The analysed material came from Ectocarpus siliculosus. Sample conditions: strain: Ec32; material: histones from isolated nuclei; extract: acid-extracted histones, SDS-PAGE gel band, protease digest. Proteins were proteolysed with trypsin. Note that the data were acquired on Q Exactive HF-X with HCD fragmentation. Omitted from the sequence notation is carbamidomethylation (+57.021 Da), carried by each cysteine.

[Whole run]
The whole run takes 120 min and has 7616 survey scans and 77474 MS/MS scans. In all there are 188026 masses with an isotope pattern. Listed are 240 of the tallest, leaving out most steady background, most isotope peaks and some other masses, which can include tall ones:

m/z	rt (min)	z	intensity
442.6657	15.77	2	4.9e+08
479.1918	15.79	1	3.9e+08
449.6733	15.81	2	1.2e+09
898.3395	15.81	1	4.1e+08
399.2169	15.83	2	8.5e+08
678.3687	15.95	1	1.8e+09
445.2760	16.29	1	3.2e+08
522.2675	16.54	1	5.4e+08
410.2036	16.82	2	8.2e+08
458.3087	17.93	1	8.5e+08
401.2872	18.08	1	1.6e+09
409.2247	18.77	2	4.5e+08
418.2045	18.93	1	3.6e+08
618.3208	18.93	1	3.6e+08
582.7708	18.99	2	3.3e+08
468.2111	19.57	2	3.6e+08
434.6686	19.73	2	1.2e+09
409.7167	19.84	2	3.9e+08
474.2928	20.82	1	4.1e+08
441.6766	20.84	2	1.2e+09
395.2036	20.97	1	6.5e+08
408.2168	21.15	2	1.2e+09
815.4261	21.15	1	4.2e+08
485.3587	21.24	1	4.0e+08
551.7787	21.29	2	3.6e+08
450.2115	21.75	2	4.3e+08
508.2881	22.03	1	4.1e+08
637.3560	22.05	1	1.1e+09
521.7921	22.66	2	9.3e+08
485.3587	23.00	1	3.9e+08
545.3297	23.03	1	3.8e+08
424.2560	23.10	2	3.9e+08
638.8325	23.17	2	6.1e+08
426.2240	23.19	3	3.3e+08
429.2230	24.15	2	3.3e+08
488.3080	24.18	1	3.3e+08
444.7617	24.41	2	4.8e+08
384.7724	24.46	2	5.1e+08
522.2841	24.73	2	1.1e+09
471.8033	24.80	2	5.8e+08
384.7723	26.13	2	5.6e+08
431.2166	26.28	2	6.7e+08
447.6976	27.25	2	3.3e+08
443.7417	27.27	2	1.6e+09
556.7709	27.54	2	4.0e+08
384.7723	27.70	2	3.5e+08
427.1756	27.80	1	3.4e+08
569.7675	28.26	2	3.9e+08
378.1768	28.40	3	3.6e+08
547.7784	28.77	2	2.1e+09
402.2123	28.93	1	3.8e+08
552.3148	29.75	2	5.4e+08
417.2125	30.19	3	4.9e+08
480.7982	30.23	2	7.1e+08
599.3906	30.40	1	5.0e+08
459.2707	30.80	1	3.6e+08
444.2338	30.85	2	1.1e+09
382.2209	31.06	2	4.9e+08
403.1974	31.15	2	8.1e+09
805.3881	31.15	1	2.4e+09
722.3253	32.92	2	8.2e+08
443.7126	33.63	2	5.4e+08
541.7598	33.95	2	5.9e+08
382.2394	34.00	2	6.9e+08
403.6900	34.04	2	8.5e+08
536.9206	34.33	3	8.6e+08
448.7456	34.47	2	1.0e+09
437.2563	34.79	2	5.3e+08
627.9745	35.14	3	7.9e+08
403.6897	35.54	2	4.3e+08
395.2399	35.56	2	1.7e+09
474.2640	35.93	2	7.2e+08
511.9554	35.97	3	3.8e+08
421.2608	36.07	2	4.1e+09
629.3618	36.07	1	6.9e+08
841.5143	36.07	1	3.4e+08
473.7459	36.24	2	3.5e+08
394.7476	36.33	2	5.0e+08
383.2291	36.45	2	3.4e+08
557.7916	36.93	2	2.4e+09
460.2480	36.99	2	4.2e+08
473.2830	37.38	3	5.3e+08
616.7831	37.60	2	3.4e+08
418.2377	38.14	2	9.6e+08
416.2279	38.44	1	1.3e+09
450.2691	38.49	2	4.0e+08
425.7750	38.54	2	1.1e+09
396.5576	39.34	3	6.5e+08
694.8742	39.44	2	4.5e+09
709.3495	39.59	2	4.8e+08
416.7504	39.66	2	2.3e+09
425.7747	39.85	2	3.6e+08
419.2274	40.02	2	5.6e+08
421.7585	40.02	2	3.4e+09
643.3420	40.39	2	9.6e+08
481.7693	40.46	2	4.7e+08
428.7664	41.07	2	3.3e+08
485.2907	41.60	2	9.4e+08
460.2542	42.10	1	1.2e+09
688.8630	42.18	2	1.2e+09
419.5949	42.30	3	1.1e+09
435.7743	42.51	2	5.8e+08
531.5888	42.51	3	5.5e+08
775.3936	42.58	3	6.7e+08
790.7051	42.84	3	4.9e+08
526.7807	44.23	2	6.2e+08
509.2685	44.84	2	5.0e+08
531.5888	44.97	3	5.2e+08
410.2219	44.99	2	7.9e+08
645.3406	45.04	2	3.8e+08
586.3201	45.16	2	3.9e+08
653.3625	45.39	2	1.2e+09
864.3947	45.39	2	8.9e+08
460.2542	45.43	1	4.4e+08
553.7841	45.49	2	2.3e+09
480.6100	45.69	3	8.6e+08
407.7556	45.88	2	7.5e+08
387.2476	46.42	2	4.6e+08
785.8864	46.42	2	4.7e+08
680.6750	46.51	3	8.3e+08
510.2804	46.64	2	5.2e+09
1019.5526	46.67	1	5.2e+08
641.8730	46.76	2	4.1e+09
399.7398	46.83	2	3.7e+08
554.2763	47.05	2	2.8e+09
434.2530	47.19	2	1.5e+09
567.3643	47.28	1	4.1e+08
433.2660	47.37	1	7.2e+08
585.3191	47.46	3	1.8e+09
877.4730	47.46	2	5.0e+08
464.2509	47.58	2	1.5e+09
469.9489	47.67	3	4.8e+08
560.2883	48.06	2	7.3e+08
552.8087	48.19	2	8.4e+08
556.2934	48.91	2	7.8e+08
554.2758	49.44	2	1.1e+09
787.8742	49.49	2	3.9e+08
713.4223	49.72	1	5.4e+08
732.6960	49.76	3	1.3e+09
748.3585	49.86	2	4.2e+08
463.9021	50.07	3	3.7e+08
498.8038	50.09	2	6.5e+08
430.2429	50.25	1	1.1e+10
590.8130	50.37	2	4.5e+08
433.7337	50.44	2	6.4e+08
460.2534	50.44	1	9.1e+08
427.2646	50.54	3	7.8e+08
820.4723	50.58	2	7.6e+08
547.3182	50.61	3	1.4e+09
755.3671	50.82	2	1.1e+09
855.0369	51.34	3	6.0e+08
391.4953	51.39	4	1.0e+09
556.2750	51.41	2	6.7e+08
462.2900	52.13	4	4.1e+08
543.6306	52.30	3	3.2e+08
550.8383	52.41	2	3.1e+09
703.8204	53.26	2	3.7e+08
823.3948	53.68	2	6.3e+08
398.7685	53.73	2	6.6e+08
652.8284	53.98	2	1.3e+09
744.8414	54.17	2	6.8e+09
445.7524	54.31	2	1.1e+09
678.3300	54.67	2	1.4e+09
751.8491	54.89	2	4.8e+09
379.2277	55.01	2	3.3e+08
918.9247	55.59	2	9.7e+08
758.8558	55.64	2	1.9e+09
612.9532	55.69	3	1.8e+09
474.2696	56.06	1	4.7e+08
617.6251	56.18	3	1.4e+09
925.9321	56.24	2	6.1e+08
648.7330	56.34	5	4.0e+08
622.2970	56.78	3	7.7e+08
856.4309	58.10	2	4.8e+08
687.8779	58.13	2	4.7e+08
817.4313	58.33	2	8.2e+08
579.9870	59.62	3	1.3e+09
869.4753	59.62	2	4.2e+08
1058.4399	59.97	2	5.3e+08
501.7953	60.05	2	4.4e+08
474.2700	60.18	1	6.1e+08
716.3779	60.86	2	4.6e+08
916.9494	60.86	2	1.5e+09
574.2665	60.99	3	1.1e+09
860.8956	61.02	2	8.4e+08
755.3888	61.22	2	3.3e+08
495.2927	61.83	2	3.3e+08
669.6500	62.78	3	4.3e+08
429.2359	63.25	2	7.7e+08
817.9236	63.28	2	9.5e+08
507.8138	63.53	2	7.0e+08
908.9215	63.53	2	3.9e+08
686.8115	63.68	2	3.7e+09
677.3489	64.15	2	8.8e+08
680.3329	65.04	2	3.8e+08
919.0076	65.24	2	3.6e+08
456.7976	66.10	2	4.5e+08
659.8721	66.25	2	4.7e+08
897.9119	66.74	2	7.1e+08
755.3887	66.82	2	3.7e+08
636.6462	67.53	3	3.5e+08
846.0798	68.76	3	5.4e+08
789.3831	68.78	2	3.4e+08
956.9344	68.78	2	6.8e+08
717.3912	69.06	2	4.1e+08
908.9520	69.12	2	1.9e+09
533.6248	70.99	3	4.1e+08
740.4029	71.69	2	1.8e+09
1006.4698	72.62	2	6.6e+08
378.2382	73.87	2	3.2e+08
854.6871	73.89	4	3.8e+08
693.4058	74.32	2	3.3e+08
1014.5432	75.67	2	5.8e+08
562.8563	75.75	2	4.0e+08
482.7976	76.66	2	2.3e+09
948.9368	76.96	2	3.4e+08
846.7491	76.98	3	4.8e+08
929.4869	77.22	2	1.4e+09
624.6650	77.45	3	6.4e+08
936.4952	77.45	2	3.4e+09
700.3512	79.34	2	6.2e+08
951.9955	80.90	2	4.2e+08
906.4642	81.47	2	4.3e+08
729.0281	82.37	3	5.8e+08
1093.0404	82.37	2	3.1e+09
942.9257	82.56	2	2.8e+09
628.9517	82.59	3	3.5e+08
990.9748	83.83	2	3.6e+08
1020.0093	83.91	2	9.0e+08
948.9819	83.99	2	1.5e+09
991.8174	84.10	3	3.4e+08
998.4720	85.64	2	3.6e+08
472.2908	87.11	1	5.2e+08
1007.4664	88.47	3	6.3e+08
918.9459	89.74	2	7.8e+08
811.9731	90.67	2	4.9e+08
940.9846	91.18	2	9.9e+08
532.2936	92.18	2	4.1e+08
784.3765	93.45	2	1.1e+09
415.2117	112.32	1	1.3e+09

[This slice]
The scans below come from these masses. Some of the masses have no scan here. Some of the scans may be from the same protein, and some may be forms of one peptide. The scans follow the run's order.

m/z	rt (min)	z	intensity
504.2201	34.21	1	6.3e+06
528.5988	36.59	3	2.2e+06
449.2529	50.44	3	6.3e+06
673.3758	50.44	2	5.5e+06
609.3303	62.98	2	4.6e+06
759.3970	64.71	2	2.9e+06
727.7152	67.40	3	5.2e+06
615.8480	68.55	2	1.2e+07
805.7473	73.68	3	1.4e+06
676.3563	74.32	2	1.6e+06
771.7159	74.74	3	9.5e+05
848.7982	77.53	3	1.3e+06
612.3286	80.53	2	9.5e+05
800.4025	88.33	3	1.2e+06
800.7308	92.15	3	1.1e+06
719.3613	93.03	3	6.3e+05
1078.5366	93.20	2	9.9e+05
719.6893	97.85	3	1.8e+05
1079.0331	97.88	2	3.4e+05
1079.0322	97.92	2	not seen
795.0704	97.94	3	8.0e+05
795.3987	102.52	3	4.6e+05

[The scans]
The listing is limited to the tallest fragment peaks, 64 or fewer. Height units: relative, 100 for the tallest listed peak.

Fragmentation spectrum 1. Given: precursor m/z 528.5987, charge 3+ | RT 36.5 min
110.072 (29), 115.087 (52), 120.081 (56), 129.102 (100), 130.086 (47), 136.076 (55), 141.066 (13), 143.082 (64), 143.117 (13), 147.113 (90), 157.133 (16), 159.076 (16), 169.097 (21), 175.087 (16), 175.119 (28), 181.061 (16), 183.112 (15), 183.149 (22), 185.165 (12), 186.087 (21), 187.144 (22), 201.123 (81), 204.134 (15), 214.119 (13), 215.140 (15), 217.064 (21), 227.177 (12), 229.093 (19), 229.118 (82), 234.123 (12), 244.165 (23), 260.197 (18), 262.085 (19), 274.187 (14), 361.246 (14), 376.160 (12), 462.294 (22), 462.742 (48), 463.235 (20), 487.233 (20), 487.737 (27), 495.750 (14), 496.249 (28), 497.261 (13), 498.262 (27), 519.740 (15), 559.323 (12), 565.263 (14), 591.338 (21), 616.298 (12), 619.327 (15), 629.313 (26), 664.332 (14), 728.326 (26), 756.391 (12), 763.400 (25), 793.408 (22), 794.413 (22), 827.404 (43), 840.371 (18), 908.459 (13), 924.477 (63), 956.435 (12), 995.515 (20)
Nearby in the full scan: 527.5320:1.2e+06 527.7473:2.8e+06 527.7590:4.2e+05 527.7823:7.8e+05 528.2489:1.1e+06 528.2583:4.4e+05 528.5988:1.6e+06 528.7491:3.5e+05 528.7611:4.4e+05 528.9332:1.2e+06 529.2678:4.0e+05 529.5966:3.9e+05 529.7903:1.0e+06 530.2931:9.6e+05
Fragment matches: {"H immonium": 110.072, "a2": 115.087, "F immonium": 120.081, "y1-H2O": 129.102, "y1-NH3": 130.086, "b2": 143.082, "y1": 147.113, "b3": 214.119, "internal-NNF": 376.160, "y8²⁺": 462.742, "y9²⁺": 498.262, "y5": 619.327, "y6": 756.391, "y8": 924.477, "y9": 995.515}
Hits:
1. AAANNFAPAHLETEK 99%
Source protein: Adenosine kinase (Esi_0003_0176, D7FW16)

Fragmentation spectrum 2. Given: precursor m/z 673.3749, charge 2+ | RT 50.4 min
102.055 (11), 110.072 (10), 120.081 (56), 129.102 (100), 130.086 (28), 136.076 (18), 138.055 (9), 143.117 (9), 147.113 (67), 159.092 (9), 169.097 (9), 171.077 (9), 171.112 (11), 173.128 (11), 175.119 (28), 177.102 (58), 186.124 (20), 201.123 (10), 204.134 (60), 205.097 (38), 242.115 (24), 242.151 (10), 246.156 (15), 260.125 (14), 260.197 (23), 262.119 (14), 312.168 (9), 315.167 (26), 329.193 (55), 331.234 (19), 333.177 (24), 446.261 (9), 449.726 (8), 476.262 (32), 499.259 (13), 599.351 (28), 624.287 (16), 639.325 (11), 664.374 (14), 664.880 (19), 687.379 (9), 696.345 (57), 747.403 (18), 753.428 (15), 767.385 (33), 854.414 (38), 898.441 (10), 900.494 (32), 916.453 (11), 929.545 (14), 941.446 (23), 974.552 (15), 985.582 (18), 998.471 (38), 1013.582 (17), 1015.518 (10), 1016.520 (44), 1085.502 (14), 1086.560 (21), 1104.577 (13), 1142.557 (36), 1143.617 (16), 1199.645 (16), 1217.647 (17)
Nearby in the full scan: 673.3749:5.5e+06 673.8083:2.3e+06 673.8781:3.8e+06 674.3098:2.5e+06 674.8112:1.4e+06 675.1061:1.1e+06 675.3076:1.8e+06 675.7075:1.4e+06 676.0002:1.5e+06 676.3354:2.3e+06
Fragment matches: {"y1-H2O": 129.102, "y1-NH3": 130.086, "y1": 147.113, "W immonium": 159.092, "b2-NH3": 169.097, "b2": 186.124, "y2": 260.197, "y3": 331.234, "b9-H2O²⁺": 449.726, "b10-H2O²⁺": 499.259, "p-H2O²⁺": 664.374, "p-H2O²⁺ isotope": 664.880, "b9-H2O": 898.441, "b9": 916.453, "y10": 974.552, "b10": 1015.518, "b11": 1086.560, "b12": 1199.645, "y12": 1217.647}
Hits:
1. KGWGTDVATVALK 99%
Source protein: Adenosine kinase (Esi_0003_0176, D7FW16)
Likely co-fragmented peptide: GFGSGSSAGYFPGR, charge 2, m/z 673.81; its peaks: y1 175.119, b2 205.097, b3 262.119, y3 329.193, y4 476.262, y5 639.325, y6 696.345, y7 767.385, y8 854.414, y9 941.446, y10 998.471, y11 1085.502

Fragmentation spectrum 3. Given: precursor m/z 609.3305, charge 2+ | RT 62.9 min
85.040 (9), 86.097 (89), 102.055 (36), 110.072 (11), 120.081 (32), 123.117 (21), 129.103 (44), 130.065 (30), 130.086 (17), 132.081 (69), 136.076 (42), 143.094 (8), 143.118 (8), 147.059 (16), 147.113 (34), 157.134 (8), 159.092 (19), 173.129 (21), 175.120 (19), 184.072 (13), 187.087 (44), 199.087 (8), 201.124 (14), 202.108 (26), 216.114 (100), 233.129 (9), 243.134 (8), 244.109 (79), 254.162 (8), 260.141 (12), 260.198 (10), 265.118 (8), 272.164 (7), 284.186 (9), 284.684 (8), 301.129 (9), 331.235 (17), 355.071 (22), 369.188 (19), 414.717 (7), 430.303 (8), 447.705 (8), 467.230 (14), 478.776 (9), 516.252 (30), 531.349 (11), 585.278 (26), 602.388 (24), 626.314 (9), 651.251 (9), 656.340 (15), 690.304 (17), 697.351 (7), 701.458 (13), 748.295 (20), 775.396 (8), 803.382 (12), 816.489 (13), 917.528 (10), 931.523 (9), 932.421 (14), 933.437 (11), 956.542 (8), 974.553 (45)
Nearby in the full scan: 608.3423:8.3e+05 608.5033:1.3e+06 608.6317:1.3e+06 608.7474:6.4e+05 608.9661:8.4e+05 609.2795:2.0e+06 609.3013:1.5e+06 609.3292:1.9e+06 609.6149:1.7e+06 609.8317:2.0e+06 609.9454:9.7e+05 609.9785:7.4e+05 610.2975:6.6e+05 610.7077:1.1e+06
Against scan 2, this peptide measures about 128.09 Da lighter. The peaks in common include that scan's y1, y2, y3 and y10.
Fragment matches: {"L/I immonium": 86.097, "y1-H2O": 129.103, "y1-NH3": 130.086, "y1": 147.113, "W immonium": 159.092, "a2": 216.114, "b2": 244.109, "y2": 260.198, "b3": 301.129, "y3": 331.235, "y4": 430.303, "y10-H2O²⁺": 478.776, "y5": 531.349, "y6": 602.388, "y7": 701.458, "y8": 816.489, "y9": 917.528, "y10-H2O": 956.542, "y10": 974.553}
Hits:
1. GWGTDVATVALK 99%
Source protein: Adenosine kinase (Esi_0003_0176, D7FW16)

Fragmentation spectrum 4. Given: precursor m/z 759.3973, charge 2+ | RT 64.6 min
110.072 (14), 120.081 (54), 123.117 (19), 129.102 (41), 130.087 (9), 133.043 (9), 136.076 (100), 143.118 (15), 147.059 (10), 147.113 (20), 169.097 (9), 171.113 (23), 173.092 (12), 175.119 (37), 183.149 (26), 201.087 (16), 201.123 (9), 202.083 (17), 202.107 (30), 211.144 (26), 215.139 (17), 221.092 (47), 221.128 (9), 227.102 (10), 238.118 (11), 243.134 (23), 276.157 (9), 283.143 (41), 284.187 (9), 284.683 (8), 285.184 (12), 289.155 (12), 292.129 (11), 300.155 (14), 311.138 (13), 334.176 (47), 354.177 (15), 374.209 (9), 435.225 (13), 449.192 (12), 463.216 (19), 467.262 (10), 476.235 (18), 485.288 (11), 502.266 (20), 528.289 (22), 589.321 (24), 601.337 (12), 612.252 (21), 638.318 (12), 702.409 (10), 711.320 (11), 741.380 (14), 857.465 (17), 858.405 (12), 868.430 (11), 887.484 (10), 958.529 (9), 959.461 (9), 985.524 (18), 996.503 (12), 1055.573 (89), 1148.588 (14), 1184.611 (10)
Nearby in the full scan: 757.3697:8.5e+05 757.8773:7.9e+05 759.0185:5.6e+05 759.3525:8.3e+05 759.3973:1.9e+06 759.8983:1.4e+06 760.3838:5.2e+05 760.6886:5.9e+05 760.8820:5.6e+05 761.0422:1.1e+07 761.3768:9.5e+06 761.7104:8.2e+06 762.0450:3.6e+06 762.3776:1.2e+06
Fragment matches: {"y1-H2O": 129.102, "y1-NH3": 130.087, "Y immonium": 136.076, "y1": 147.113, "b2": 221.092, "y2": 276.157, "internal-GLE": 300.155, "b3": 334.176, "internal-PANA": 354.177, "a4": 435.225, "b4": 463.216, "internal-PANAI": 467.262, "y4": 476.235, "y10²⁺": 528.289, "y5": 589.321, "y6": 702.409, "y8": 887.484, "y9": 958.529, "y10": 1055.573, "y11": 1184.611}
Hits:
1. YGLEPANAILAEEK 99%
Source protein: Adenosine kinase (Esi_0003_0176, D7FW16)

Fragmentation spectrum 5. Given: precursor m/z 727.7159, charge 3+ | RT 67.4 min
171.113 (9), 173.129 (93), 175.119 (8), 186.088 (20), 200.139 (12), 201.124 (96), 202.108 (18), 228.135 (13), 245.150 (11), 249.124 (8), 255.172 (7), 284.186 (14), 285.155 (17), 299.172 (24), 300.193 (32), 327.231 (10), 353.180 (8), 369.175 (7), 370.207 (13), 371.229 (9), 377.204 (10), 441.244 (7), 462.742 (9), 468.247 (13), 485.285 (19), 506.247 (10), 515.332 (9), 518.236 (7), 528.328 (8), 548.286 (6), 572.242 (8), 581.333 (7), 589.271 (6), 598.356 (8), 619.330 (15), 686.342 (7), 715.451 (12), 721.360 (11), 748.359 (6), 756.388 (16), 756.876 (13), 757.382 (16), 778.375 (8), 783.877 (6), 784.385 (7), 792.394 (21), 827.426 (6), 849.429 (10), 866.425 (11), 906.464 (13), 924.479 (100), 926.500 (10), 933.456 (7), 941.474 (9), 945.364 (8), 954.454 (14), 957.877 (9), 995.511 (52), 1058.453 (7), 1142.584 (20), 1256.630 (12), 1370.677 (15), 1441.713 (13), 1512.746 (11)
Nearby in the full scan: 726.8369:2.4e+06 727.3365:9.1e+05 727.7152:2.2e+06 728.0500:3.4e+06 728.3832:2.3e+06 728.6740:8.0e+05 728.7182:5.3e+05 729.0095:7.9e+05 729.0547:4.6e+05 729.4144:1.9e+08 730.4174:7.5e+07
Relative to scan 1, this peptide measures about 597.35 Da heavier. The peaks in common include scan 1's y5, y6, y8, y8²⁺ and y9.
Fragment matches: {"internal-VA": 171.113, "a2": 173.129, "internal-AN": 186.088, "internal-NL-CO": 200.139, "b2": 201.124, "internal-NL": 228.135, "internal-VAN": 285.155, "internal-ANL": 299.172, "b3": 300.193, "internal-ANLA": 370.207, "b4": 371.229, "y3": 377.204, "y8²⁺": 462.742, "b5-NH3": 468.247, "y4": 506.247, "internal-PAHLE": 548.286, "b6-NH3": 581.333, "b6": 598.356, "y5": 619.330, "y13²⁺": 721.360, "y14-NH3²⁺": 748.359, "y6": 756.388, "y14²⁺": 756.876, "y14²⁺ isotope": 757.382, "y15-NH3²⁺": 783.877, "y15-NH3²⁺ isotope": 784.385, "y15²⁺": 792.394, "y7": 827.426, "y8-H2O": 906.464, "y8": 924.479, "y18²⁺": 941.474, "y9": 995.511, "y10": 1142.584, "y11": 1256.630, "y12": 1370.677, "y13": 1441.713, "y14": 1512.746}
Hits:
1. SLVANLAAANNFAPAHLETEK 99%
Source protein: Adenosine kinase (Esi_0003_0176, D7FW16)

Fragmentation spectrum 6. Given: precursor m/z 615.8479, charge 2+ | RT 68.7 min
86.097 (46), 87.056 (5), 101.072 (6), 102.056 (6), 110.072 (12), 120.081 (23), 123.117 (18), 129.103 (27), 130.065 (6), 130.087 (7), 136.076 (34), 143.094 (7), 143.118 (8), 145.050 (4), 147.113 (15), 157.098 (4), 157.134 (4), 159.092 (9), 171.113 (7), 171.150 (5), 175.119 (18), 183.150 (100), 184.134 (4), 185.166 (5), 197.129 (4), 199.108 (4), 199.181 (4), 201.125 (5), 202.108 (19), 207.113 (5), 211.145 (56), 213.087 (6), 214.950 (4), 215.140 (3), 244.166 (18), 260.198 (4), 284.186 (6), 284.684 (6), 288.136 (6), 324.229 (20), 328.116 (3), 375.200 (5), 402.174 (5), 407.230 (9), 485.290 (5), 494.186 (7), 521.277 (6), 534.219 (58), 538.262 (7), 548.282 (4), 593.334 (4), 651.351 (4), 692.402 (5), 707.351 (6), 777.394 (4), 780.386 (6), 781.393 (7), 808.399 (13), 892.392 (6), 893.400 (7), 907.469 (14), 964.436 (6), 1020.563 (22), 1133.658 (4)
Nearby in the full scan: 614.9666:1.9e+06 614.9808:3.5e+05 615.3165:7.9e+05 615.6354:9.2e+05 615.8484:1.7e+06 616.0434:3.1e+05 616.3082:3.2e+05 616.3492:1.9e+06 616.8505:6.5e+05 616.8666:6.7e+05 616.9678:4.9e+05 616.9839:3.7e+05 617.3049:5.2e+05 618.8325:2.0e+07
Fragment matches: no ion series assigned
Hits: unassigned

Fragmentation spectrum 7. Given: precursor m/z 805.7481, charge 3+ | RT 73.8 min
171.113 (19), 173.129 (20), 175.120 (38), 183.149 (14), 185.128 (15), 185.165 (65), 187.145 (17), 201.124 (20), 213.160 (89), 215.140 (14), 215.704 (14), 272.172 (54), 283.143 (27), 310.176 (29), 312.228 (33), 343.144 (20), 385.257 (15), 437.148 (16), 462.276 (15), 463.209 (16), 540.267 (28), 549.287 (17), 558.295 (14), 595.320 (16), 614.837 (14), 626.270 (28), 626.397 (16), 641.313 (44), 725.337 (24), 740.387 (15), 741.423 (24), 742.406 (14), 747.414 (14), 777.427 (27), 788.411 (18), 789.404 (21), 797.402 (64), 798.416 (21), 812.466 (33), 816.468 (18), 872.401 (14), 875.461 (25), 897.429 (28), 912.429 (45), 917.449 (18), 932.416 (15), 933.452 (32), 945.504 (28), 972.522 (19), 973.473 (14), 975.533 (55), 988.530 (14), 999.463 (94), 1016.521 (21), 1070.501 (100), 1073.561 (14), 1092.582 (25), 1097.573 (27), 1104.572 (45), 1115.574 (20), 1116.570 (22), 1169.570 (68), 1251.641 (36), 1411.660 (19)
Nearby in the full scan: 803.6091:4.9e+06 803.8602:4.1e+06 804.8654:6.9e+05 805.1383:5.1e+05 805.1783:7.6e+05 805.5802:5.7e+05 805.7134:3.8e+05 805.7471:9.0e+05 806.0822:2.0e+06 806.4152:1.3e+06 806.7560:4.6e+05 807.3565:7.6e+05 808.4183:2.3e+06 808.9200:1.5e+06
Fragment matches: {"internal-VA": 171.113, "internal-VT-CO": 173.129, "a2": 185.165, "internal-TI-CO": 187.145, "internal-VT": 201.124, "b2": 213.160, "internal-TI": 215.140, "y2": 310.176, "b3": 312.228, "y4": 540.267, "y5": 641.313, "y6": 740.387, "y7": 797.402, "b8": 816.468, "y8": 912.429, "b9": 945.504, "y9": 999.463, "y10": 1070.501, "b11-H2O": 1115.574, "b11-H2O isotope": 1116.570, "y11": 1169.570}
Hits:
1. IVVFTQGAESTIVASDGVTTEYK 99%
Source protein: Adenosine kinase (Esi_0003_0176, D7FW16)

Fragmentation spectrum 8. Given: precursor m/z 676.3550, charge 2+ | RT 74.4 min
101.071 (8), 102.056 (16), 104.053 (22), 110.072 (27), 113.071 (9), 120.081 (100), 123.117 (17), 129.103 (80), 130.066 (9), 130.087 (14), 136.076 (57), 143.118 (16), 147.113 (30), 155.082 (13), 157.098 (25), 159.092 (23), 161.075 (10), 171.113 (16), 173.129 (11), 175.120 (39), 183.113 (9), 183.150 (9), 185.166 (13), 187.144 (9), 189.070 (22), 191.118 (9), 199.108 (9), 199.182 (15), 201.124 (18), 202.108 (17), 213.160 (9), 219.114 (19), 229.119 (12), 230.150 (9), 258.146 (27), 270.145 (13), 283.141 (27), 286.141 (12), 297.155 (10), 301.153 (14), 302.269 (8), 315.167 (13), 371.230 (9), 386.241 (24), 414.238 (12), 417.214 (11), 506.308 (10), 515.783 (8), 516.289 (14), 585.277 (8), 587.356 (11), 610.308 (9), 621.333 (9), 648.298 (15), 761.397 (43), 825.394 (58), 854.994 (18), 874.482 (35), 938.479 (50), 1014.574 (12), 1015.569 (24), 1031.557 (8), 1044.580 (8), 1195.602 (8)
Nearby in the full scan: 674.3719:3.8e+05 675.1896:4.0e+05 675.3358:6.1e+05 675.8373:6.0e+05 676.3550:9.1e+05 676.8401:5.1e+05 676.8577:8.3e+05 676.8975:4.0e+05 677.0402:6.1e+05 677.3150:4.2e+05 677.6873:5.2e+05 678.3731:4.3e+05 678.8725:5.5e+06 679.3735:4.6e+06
Fragment matches: {"M immonium": 104.053, "F immonium": 120.081, "a2": 129.103, "b2": 157.098, "y1": 175.120, "internal-SGI": 258.146, "b4-H2O": 283.141, "b4": 301.153, "internal-SGIL": 371.230, "a5": 386.241, "b5": 414.238, "y4": 506.308, "y5": 621.333, "y7-CH4SO": 761.397, "y7": 825.394, "y8-CH4SO": 874.482, "y8": 938.479, "y10-CH4SO": 1044.580, "y11": 1195.602}
Hits:
1. GVSGILGM[+15.9949]DFLAR 99%
Source protein: Peptidase A2 domain-containing protein (Esi_0154_0046, D7FL68)

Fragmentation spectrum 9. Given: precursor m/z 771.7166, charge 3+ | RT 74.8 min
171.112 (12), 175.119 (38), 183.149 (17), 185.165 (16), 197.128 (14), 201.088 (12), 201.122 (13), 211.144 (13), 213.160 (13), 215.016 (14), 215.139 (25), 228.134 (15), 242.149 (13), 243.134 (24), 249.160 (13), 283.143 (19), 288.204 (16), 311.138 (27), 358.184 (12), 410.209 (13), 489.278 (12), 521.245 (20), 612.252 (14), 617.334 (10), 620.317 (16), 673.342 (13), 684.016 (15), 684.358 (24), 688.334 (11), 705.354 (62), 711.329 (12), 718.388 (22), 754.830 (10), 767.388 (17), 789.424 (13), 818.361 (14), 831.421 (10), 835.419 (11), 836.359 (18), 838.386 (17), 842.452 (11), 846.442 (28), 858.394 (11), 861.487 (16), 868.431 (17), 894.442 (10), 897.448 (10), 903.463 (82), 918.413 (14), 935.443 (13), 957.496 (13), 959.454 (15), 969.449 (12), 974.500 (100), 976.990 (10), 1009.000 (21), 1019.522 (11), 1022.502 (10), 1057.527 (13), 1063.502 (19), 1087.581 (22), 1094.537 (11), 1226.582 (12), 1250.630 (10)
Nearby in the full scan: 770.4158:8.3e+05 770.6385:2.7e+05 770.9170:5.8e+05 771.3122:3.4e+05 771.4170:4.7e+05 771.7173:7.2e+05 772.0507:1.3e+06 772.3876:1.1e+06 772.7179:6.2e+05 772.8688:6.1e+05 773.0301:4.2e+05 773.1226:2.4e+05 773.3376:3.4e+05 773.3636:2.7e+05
Fragment matches: {"y1": 175.119, "internal-LV-CO": 185.165, "internal-SI": 201.122, "internal-LV": 213.160, "a2": 215.139, "internal-VQ": 228.134, "internal-IAG": 242.149, "b2": 243.134, "y2": 288.204, "y4": 489.278, "y5": 617.334, "y6": 718.388, "y7": 789.424, "b7-H2O": 818.361, "b7": 836.359, "y8": 846.442, "y9": 903.463, "b8": 935.443, "y10": 974.500, "b9": 1063.502, "y11": 1087.581, "b10": 1226.582, "y12": 1250.630}
Hits:
1. ELVDSYEVQYIAGGATQNSIR 99%
Source protein: Adenosine kinase (Esi_0003_0176, D7FW16)

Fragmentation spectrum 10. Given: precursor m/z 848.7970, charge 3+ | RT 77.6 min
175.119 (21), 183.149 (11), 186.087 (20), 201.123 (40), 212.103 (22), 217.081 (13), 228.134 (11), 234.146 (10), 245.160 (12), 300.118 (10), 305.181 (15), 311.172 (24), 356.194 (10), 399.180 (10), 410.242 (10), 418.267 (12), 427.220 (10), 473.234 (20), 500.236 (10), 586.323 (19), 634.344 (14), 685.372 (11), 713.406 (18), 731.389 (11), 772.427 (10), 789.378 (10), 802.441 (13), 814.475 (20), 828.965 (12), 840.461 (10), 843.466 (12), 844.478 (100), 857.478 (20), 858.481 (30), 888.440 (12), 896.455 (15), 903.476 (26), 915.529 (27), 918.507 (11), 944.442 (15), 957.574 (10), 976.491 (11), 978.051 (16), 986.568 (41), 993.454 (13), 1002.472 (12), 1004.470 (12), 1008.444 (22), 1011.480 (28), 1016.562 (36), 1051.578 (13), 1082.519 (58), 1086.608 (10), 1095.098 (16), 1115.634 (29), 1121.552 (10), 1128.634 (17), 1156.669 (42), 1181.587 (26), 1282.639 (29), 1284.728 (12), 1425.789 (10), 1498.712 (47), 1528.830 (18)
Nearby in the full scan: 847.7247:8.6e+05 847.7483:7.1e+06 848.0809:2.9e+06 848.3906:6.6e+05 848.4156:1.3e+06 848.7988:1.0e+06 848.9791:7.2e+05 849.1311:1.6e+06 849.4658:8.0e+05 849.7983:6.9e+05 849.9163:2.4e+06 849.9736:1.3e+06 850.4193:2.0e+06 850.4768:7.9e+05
Fragment matches: {"y4-NH3²⁺": 201.123, "b3": 228.134, "y3": 305.181, "b4": 356.194, "y4": 418.267, "internal-PITD": 427.220, "y6": 634.344, "y15²⁺": 828.965, "y8": 844.478, "y9": 957.574, "y18²⁺": 978.051, "b10": 1016.562, "y19²⁺": 1051.578, "y10": 1086.608, "y20²⁺": 1095.098, "y14": 1528.830}
Hits:
1. VAGQSFGQLKPVVM[+15.9949]ELPITDITGK 99%
Source protein: Peptidase A2 domain-containing protein (Esi_0154_0046, D7FL68)

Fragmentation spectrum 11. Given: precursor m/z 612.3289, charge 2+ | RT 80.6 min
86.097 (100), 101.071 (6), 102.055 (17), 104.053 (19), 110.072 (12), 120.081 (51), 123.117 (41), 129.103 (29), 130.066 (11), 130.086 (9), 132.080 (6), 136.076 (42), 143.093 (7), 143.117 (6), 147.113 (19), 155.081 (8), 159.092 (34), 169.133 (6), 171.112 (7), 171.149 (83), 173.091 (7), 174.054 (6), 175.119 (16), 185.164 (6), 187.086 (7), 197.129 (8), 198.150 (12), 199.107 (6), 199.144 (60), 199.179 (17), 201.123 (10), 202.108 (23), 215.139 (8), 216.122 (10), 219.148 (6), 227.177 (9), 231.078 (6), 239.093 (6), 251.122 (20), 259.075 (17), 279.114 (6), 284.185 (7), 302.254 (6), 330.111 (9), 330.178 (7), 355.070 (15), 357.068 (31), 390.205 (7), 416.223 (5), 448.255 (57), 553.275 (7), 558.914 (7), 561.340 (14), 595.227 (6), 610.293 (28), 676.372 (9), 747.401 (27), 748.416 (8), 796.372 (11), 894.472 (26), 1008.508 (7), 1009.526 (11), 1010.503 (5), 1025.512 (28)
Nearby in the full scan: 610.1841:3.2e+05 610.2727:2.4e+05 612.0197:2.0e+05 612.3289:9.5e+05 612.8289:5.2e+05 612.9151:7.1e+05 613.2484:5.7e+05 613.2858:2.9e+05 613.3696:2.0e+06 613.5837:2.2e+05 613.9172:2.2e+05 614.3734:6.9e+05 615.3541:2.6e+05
Fragment matches: {"L/I immonium": 86.097, "M immonium": 104.053, "F immonium": 120.081, "y1-H2O": 129.103, "y1-NH3": 130.086, "y1": 147.113, "internal-PG": 155.081, "a2": 171.149, "b2": 199.144, "internal-MF-CO": 251.122, "internal-MF": 279.114, "y4": 448.255, "y5": 561.340, "y6": 676.372, "y7": 747.401, "y8": 894.472, "y9": 1025.512}
Hits:
1. VVMFADLPGFK 99%
Source protein: Peptidase A2 domain-containing protein (Esi_0154_0046, D7FL68)

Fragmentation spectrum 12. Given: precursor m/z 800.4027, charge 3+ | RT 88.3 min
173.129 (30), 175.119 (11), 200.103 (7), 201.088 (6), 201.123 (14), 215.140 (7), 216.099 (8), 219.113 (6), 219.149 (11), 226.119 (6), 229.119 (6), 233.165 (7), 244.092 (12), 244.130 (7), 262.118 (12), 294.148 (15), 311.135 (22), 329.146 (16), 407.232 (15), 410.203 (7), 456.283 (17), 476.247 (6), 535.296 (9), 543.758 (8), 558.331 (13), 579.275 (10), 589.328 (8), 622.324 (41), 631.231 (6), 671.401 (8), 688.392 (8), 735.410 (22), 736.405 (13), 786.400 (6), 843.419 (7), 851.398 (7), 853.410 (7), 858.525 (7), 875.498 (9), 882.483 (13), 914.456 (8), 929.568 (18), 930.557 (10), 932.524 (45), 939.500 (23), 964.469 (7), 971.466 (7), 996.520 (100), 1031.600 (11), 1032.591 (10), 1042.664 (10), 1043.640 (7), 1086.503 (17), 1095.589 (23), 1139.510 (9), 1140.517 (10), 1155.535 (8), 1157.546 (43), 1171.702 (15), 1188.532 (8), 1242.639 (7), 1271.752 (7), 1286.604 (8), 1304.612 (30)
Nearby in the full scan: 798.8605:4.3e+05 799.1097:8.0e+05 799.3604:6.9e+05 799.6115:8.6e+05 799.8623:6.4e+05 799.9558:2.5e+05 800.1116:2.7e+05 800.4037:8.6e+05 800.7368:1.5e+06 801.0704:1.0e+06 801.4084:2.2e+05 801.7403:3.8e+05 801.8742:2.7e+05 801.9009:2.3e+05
Fragment matches: {"internal-LS-CO": 173.129, "internal-LS": 201.123, "internal-TN": 216.099, "internal-AF": 219.113, "b2-H2O": 226.119, "internal-AGD": 244.092, "b2": 244.130, "internal-GGF": 262.118, "y2": 294.148, "y3": 407.232, "b4": 456.283, "y4": 535.296, "b11²⁺": 543.758, "b12²⁺": 579.275, "y5": 622.324, "y6": 735.410, "b7": 786.400, "b8": 843.419, "y8-CH4SO": 875.498, "y7": 882.483, "b9": 914.456, "y9-CH4SO": 932.524, "y8": 939.500, "y9": 996.520, "b11": 1086.503, "y10": 1095.589, "b12-NH3": 1140.517, "b12": 1157.546, "b13-H2O": 1286.604, "b13": 1304.612}
Hits:
1. DKLVDTNGAGDAFVGGFLSQLM[+15.9949]K 99%
Source protein: Adenosine kinase (Esi_0003_0176, D7FW16)

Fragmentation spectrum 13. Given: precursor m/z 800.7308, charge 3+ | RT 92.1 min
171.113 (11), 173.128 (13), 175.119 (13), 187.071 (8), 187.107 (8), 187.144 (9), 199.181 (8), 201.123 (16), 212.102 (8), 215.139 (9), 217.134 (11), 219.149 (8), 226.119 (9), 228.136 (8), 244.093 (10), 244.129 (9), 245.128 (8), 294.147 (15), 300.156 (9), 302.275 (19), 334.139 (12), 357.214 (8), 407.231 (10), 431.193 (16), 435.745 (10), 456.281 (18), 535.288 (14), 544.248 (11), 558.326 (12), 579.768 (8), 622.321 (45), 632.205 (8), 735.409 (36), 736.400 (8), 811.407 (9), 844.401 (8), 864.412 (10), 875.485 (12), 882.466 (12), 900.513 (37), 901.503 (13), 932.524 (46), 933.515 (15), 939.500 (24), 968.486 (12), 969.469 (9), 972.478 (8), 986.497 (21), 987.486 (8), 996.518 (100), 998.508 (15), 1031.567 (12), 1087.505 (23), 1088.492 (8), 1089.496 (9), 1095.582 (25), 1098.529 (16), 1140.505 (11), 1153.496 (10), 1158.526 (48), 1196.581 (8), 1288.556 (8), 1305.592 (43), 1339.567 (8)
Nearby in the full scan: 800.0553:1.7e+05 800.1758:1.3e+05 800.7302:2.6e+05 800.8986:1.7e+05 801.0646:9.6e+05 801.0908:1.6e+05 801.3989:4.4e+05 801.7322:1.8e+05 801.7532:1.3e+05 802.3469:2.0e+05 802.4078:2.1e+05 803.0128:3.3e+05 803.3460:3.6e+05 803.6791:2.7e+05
Relative to scan 12, this peptide measures about 0.98 Da heavier. Recurring here: that scan's y3, y4, y5, y6, y7, y8, y9 and y10. Moved by the same mass, divided by the ion's charge: that scan's b8 to 844.401, b11 to 1087.505, b11²⁺ to 544.248, b12 to 1158.526, b12²⁺ to 579.768.
Fragment matches: {"internal-LS-CO": 173.128, "internal-DA": 187.071, "internal-LS": 201.123, "b2-H2O": 226.119, "internal-N[+0.9840]GA": 244.093, "b2": 244.129, "y2": 294.147, "internal-DAF": 334.139, "b3": 357.214, "y3": 407.231, "b4": 456.281, "y4": 535.288, "b11²⁺": 544.248, "y5-CH4SO": 558.326, "b12²⁺": 579.768, "y5": 622.321, "y6": 735.409, "b8": 844.401, "y7": 882.466, "y9-CH4SO": 932.524, "y8": 939.500, "y9": 996.518, "b11": 1087.505, "y10": 1095.582, "b12-H2O": 1140.505, "b12": 1158.526, "b13-NH3": 1288.556, "b13": 1305.592}
Hits:
1. DKLVDTN[+0.9840]GAGDAFVGGFLSQLM[+15.9949]K 95%
Source protein: Adenosine kinase (Esi_0003_0176, D7FW16)

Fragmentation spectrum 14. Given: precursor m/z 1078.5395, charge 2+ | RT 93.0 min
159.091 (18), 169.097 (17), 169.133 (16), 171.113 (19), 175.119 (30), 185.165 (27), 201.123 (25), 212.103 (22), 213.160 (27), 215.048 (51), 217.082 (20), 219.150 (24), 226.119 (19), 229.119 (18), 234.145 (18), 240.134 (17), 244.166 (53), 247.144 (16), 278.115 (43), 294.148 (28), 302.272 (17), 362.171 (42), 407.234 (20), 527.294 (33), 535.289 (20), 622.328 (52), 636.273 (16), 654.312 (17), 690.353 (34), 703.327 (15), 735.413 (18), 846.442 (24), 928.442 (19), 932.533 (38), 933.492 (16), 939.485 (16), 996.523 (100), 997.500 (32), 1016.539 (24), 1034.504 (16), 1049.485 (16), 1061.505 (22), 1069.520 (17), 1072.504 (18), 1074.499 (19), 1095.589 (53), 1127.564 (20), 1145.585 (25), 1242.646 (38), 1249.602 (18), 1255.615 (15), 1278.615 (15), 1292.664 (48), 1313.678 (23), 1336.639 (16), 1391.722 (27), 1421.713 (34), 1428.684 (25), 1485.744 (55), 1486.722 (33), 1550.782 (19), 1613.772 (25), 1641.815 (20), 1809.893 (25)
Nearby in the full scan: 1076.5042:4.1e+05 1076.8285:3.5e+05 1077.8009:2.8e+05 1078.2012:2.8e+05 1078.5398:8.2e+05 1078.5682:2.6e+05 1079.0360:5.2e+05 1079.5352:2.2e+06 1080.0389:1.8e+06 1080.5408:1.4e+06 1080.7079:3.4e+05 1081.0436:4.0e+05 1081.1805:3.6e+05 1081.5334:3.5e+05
Relative to scan 12, the neutral mass is about 243.12 Da lighter. Recurring here: scan 12's y2, y3, y4, y5, y6, y8, y9 and y10. Shifted by that mass: scan 12's b4 to 213.160 (b2 here), b13 to 1061.505 (b11 here).
Fragment matches: {"a2": 185.165, "b2": 213.160, "y2": 294.148, "y3": 407.234, "y4": 535.289, "y5": 622.328, "b7-NH3": 654.312, "y6": 735.413, "y8": 939.485, "y9": 996.523, "b11": 1061.505, "p-H2O²⁺": 1069.520, "y10": 1095.589, "y11": 1242.646, "y12": 1313.678, "y14": 1485.744, "y16": 1613.772}
Hits:
1. LVDTNGAGDAFVGGFLSQLM[+15.9949]K 99%
Source protein: Adenosine kinase (Esi_0003_0176, D7FW16)

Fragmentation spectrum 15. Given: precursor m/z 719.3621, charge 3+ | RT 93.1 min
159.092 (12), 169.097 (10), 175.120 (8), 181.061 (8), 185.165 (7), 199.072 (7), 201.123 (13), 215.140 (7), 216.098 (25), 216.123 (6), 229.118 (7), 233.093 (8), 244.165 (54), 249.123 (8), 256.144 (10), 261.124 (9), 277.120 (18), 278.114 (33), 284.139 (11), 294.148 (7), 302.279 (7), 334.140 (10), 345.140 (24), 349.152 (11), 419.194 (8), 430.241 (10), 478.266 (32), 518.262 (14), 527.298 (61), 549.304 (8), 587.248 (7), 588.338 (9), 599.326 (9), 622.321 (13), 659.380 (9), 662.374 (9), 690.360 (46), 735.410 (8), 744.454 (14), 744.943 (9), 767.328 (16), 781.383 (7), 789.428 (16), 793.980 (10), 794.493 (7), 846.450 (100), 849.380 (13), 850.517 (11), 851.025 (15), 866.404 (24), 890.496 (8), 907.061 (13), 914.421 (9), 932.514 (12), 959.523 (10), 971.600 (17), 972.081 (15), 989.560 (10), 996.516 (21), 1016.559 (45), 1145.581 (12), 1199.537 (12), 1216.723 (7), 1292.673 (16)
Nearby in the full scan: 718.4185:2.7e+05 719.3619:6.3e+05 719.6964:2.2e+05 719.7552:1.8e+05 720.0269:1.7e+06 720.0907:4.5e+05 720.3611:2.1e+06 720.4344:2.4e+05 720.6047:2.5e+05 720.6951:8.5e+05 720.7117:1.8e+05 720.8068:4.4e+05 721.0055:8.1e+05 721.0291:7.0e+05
Same neutral mass as scan 14, in a different charge state and at about the same time. Shared peaks include scan 14's y2, y5, y6 and y9.
Fragment matches: {"a2": 185.165, "y2-NH3": 277.120, "y2": 294.148, "y4-NH3": 518.262, "y5": 622.321, "y6": 735.410, "b10": 914.421, "y9-CH4SO": 932.514, "y9": 996.516}
Hits:
1. LVDTNGAGDAFVGGFLSQLM[+15.9949]K 90%
Source protein: Adenosine kinase (Esi_0003_0176, D7FW16)
Likely co-fragmented peptide: YNAPASYVFEGIGVYPWPK, charge 3, m/z 720.03; its peaks: y2 244.165, b2 278.114, b3 349.152, y4 527.298, y5 690.360, y6 789.428, y7 846.450, b8 866.404, y9 1016.559, b11 1199.537, y11 1292.673

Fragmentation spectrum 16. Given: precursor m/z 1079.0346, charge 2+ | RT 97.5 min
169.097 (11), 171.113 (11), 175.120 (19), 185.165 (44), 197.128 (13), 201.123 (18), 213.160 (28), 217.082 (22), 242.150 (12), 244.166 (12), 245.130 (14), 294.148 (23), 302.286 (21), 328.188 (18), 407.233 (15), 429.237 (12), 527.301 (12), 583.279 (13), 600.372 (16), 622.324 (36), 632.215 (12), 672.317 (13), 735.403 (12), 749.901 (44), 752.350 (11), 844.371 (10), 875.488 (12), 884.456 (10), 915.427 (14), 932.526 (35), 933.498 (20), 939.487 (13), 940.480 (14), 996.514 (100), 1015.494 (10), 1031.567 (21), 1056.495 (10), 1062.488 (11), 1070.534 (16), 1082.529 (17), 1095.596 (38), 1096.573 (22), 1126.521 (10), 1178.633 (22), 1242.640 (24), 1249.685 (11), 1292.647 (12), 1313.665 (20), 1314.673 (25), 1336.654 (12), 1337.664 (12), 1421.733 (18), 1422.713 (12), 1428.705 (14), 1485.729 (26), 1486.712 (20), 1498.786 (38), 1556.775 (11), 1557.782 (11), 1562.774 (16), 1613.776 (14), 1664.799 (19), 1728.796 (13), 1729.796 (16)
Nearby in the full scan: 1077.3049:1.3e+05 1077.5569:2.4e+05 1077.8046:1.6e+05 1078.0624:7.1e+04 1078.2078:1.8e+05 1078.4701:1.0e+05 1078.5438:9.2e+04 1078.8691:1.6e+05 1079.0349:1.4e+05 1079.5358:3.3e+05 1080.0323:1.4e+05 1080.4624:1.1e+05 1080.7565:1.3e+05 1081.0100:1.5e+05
Relative to scan 15, this peptide measures about 0.99 Da heavier. Shared peaks include scan 15's y2, y5, y6 and y9.
Fragment matches: {"a2": 185.165, "internal-LS": 201.123, "b2": 213.160, "internal-DT": 217.082, "internal-QL": 242.150, "y2": 294.148, "b3": 328.188, "y3": 407.233, "b4": 429.237, "b6-H2O": 583.279, "y5": 622.324, "b7": 672.317, "y6": 735.403, "b9": 844.371, "y18²⁺": 915.427, "y8": 939.487, "y9": 996.514, "b11": 1062.488, "p-NH3²⁺": 1070.534, "y10": 1095.596, "y11": 1242.640, "y12-CH4SO": 1249.685, "y14-CH4SO": 1421.733, "y13": 1428.705, "y14": 1485.729, "y15": 1556.775, "y15 isotope": 1557.782, "y16": 1613.776, "y17": 1728.796, "y17 isotope": 1729.796}
Hits:
1. LVDTN[+0.9840]GAGDAFVGGFLSQLM[+15.9949]K 98%
Source protein: Adenosine kinase (Esi_0003_0176, D7FW16)

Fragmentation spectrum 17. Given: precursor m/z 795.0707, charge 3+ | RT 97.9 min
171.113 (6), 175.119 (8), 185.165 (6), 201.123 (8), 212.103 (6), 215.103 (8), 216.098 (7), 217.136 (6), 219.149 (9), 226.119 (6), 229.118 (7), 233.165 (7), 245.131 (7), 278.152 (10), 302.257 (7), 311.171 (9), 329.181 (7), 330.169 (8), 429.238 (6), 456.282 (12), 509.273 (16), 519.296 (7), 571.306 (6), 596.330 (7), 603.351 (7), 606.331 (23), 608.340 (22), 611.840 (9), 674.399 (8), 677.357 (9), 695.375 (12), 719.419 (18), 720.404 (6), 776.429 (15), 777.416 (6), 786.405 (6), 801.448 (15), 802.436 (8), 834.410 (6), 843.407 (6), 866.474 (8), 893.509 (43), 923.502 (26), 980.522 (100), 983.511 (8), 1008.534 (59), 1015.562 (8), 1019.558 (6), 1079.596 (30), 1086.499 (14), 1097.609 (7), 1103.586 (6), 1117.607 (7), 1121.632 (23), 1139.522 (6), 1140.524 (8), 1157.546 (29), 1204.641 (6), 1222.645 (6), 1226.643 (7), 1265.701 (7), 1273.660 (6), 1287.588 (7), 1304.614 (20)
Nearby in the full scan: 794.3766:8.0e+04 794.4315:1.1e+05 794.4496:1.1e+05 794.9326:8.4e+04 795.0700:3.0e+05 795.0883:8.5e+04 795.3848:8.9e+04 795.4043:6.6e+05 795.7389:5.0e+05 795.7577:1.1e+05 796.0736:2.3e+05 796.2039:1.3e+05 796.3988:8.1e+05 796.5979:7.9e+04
Against scan 12, this peptide measures about 16.00 Da lighter. The peaks in common include that scan's b4, b7, b8, b11, b12 and b13. Moved by the same mass: scan 12's y2 to 278.152, y4 to 519.296, y5 to 606.331, y6 to 719.419, y7 to 866.474.
Fragment matches: {"internal-LS": 201.123, "internal-VD": 215.103, "internal-TN": 216.098, "internal-LM-CO": 217.136, "b2-H2O": 226.119, "internal-LM": 245.131, "y2": 278.152, "internal-LSQ-H2O": 311.171, "internal-LSQ": 329.181, "b4": 456.282, "y4": 519.296, "b5": 571.306, "y5": 606.331, "y6": 719.419, "b7": 786.405, "b8": 843.407, "y7": 866.474, "y8": 923.502, "y9": 980.522, "y10": 1079.596, "b11": 1086.499, "b12-H2O": 1139.522, "b12-NH3": 1140.524, "b12": 1157.546, "y11": 1226.643, "b13-NH3": 1287.588, "b13": 1304.614}
Hits:
1. DKLVDTNGAGDAFVGGFLSQLMK 99%
Source protein: Adenosine kinase (Esi_0003_0176, D7FW16)

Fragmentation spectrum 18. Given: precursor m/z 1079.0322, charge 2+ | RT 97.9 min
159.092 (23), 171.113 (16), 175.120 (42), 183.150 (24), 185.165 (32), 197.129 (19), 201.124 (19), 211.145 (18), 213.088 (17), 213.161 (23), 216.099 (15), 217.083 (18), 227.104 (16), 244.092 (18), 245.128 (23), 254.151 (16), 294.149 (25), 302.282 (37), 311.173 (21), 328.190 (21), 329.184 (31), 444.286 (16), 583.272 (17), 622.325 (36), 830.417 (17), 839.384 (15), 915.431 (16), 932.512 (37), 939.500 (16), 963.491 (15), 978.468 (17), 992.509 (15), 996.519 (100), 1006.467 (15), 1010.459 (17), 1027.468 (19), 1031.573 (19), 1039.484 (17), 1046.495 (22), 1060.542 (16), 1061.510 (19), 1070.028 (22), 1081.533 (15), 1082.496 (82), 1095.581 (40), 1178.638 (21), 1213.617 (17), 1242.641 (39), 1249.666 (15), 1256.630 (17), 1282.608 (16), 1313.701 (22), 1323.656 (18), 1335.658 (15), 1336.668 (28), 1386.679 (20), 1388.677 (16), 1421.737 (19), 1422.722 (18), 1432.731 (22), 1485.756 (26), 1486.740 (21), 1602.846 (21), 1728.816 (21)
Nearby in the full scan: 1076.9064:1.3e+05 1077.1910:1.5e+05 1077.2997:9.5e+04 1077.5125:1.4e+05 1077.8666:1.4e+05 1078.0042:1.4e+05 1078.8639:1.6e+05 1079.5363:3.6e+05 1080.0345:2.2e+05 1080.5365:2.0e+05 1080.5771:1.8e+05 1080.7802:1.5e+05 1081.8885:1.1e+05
Same precursor as scan 16 and at about the same time. The peaks in common include that scan's y5, y8, y9, y10, y11, y14, y17 and y18²⁺.
Fragment matches: {"a2": 185.165, "b2": 213.161, "internal-N[+0.9840]GA": 244.092, "y2": 294.149, "internal-LSQ-H2O": 311.173, "b3": 328.190, "internal-LSQ": 329.184, "b6-H2O": 583.272, "y5": 622.325, "y18²⁺": 915.431, "y8": 939.500, "y9": 996.519, "p-H2O²⁺": 1070.028, "y10": 1095.581, "y11": 1242.641, "y12": 1313.701, "y14": 1485.756, "y17": 1728.816}
Hits:
1. LVDTN[+0.9840]GAGDAFVGGFLSQLM[+15.9949]K 90%
Source protein: Adenosine kinase (Esi_0003_0176, D7FW16)

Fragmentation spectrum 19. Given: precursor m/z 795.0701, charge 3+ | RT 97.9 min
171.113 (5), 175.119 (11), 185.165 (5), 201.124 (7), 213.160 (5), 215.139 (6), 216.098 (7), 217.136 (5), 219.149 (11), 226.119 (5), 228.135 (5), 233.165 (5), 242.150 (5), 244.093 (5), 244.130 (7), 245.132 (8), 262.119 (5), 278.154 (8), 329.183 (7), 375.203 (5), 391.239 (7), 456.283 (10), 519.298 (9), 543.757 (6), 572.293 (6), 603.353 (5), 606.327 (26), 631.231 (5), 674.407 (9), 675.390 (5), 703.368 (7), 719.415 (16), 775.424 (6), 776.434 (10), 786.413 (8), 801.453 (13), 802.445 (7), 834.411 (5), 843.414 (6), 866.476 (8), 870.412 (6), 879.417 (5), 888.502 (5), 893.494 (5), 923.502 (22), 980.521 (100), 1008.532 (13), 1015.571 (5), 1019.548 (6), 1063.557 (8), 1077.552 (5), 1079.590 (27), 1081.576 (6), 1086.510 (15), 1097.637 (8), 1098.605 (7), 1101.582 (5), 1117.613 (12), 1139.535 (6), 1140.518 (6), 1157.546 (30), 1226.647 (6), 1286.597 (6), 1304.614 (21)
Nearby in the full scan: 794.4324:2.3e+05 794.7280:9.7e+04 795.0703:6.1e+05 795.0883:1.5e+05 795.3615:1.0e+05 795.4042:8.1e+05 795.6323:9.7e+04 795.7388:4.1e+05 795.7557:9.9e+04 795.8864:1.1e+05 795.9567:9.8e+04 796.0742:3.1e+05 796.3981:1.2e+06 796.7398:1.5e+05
Same precursor as scan 17 and at about the same time. Recurring here: scan 17's y4, y5, y6, y7, y8, y9, y10 and y11.
Fragment matches: {"internal-LV-CO": 185.165, "internal-LS": 201.124, "internal-LV": 213.160, "internal-TN": 216.098, "internal-LM-CO": 217.136, "b2-H2O": 226.119, "internal-QL": 242.150, "internal-AGD": 244.093, "b2": 244.130, "internal-LM": 245.132, "internal-GGF": 262.119, "y2": 278.154, "internal-LSQ": 329.183, "internal-AFVG": 375.203, "y3": 391.239, "b4": 456.283, "y4": 519.298, "b11²⁺": 543.757, "y5": 606.327, "y6": 719.415, "b8": 843.414, "y7": 866.476, "y8": 923.502, "y9": 980.521, "y10": 1079.590, "b11": 1086.510, "b12-H2O": 1139.535, "b12-NH3": 1140.518, "b12": 1157.546, "y11": 1226.647, "b13-H2O": 1286.597, "b13": 1304.614}
Hits:
1. DKLVDTNGAGDAFVGGFLSQLMK 99%
Source protein: Adenosine kinase (Esi_0003_0176, D7FW16)

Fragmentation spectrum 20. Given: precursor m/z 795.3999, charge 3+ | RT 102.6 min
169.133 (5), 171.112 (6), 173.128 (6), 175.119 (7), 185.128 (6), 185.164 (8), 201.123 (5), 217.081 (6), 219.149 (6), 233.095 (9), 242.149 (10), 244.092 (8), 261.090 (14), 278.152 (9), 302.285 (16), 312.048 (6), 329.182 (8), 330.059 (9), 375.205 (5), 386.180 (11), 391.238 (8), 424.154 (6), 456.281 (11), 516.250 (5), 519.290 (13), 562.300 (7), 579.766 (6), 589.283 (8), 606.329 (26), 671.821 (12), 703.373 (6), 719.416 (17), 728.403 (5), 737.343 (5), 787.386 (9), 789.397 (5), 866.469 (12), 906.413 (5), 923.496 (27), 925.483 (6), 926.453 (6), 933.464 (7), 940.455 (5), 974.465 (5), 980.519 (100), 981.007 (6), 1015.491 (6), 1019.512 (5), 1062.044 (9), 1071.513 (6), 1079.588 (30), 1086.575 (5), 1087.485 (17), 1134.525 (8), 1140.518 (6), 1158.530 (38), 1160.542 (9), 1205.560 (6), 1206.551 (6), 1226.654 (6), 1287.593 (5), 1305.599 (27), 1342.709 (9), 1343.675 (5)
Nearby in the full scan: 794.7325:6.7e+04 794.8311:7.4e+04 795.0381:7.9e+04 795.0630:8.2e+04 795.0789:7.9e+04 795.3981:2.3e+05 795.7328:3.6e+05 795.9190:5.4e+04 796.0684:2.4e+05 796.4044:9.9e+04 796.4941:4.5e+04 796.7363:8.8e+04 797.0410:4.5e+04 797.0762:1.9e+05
Against scan 17, the neutral mass is about 0.99 Da heavier. Shared peaks include that scan's y4, y5, y6, y7, y8, y9, y10 and y11. Moved by the same mass: scan 17's b7 to 787.386, b11 to 1087.485, b12 to 1158.530, b13 to 1305.599.
Fragment matches: {"internal-LS-CO": 173.128, "internal-LS": 201.123, "internal-DT": 217.081, "internal-QL": 242.149, "internal-N[+0.9840]GA": 244.092, "y2": 278.152, "internal-LSQ": 329.182, "y3": 391.238, "b4": 456.281, "y4": 519.290, "b12²⁺": 579.766, "y5": 606.329, "y6": 719.416, "b7": 787.386, "p-H2O³⁺": 789.397, "y7": 866.469, "y8": 923.496, "b19²⁺": 933.464, "y9": 980.519, "y21-H2O²⁺": 1062.044, "y10": 1079.588, "b11": 1087.485, "b12-H2O": 1140.518, "b12": 1158.530, "y11": 1226.654, "b13-H2O": 1287.593, "b13": 1305.599}
Hits:
1. DKLVDTN[+0.9840]GAGDAFVGGFLSQLMK 95%
Source protein: Adenosine kinase (Esi_0003_0176, D7FW16)

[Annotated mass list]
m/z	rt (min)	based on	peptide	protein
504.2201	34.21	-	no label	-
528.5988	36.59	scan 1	AAANNFAPAHLETEK	Adenosine kinase (D7FW16)
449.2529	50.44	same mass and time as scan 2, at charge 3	KGWGTDVATVALK	Adenosine kinase (D7FW16)
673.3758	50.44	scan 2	KGWGTDVATVALK	Adenosine kinase (D7FW16)
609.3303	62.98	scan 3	GWGTDVATVALK	Adenosine kinase (D7FW16)
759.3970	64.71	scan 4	YGLEPANAILAEEK	Adenosine kinase (D7FW16)
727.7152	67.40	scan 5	SLVANLAAANNFAPAHLETEK	Adenosine kinase (D7FW16)
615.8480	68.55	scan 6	no label	-
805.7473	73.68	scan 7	IVVFTQGAESTIVASDGVTTEYK	Adenosine kinase (D7FW16)
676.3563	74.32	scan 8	GVSGILGM[+15.9949]DFLAR	Peptidase A2 domain-containing protein (D7FL68)
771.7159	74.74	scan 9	ELVDSYEVQYIAGGATQNSIR	Adenosine kinase (D7FW16)
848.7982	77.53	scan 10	VAGQSFGQLKPVVM[+15.9949]ELPITDITGK	Peptidase A2 domain-containing protein (D7FL68)
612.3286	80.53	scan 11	VVMFADLPGFK	Peptidase A2 domain-containing protein (D7FL68)
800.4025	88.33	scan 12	DKLVDTNGAGDAFVGGFLSQLM[+15.9949]K	Adenosine kinase (D7FW16)
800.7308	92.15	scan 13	DKLVDTN[+0.9840]GAGDAFVGGFLSQLM[+15.9949]K	Adenosine kinase (D7FW16)
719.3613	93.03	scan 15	LVDTNGAGDAFVGGFLSQLM[+15.9949]K	Adenosine kinase (D7FW16)
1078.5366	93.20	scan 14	LVDTNGAGDAFVGGFLSQLM[+15.9949]K	Adenosine kinase (D7FW16)
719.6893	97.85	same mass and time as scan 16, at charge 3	LVDTN[+0.9840]GAGDAFVGGFLSQLM[+15.9949]K	Adenosine kinase (D7FW16)
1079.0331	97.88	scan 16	LVDTN[+0.9840]GAGDAFVGGFLSQLM[+15.9949]K	Adenosine kinase (D7FW16)
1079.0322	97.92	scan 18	LVDTN[+0.9840]GAGDAFVGGFLSQLM[+15.9949]K	Adenosine kinase (D7FW16)
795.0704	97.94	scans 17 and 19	DKLVDTNGAGDAFVGGFLSQLMK	Adenosine kinase (D7FW16)
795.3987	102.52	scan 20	DKLVDTN[+0.9840]GAGDAFVGGFLSQLMK	Adenosine kinase (D7FW16)

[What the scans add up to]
- Scans 1, 2, 3, 4, 5, 7, 9, 12, 13, 14, 15, 16, 17, 18, 19 and 20: 9 peptides of Adenosine kinase (Esi_0003_0176, D7FW16). These scans cover residues 31-44, 51-71, 132-152, 232-244, 258-280 and 287-309 of its 342 residues.
- Scans 8, 10 and 11: 3 peptides of Peptidase A2 domain-containing protein (Esi_0154_0046, D7FL68). These scans cover residues 22-45, 53-65 and 207-217 of its 253 residues.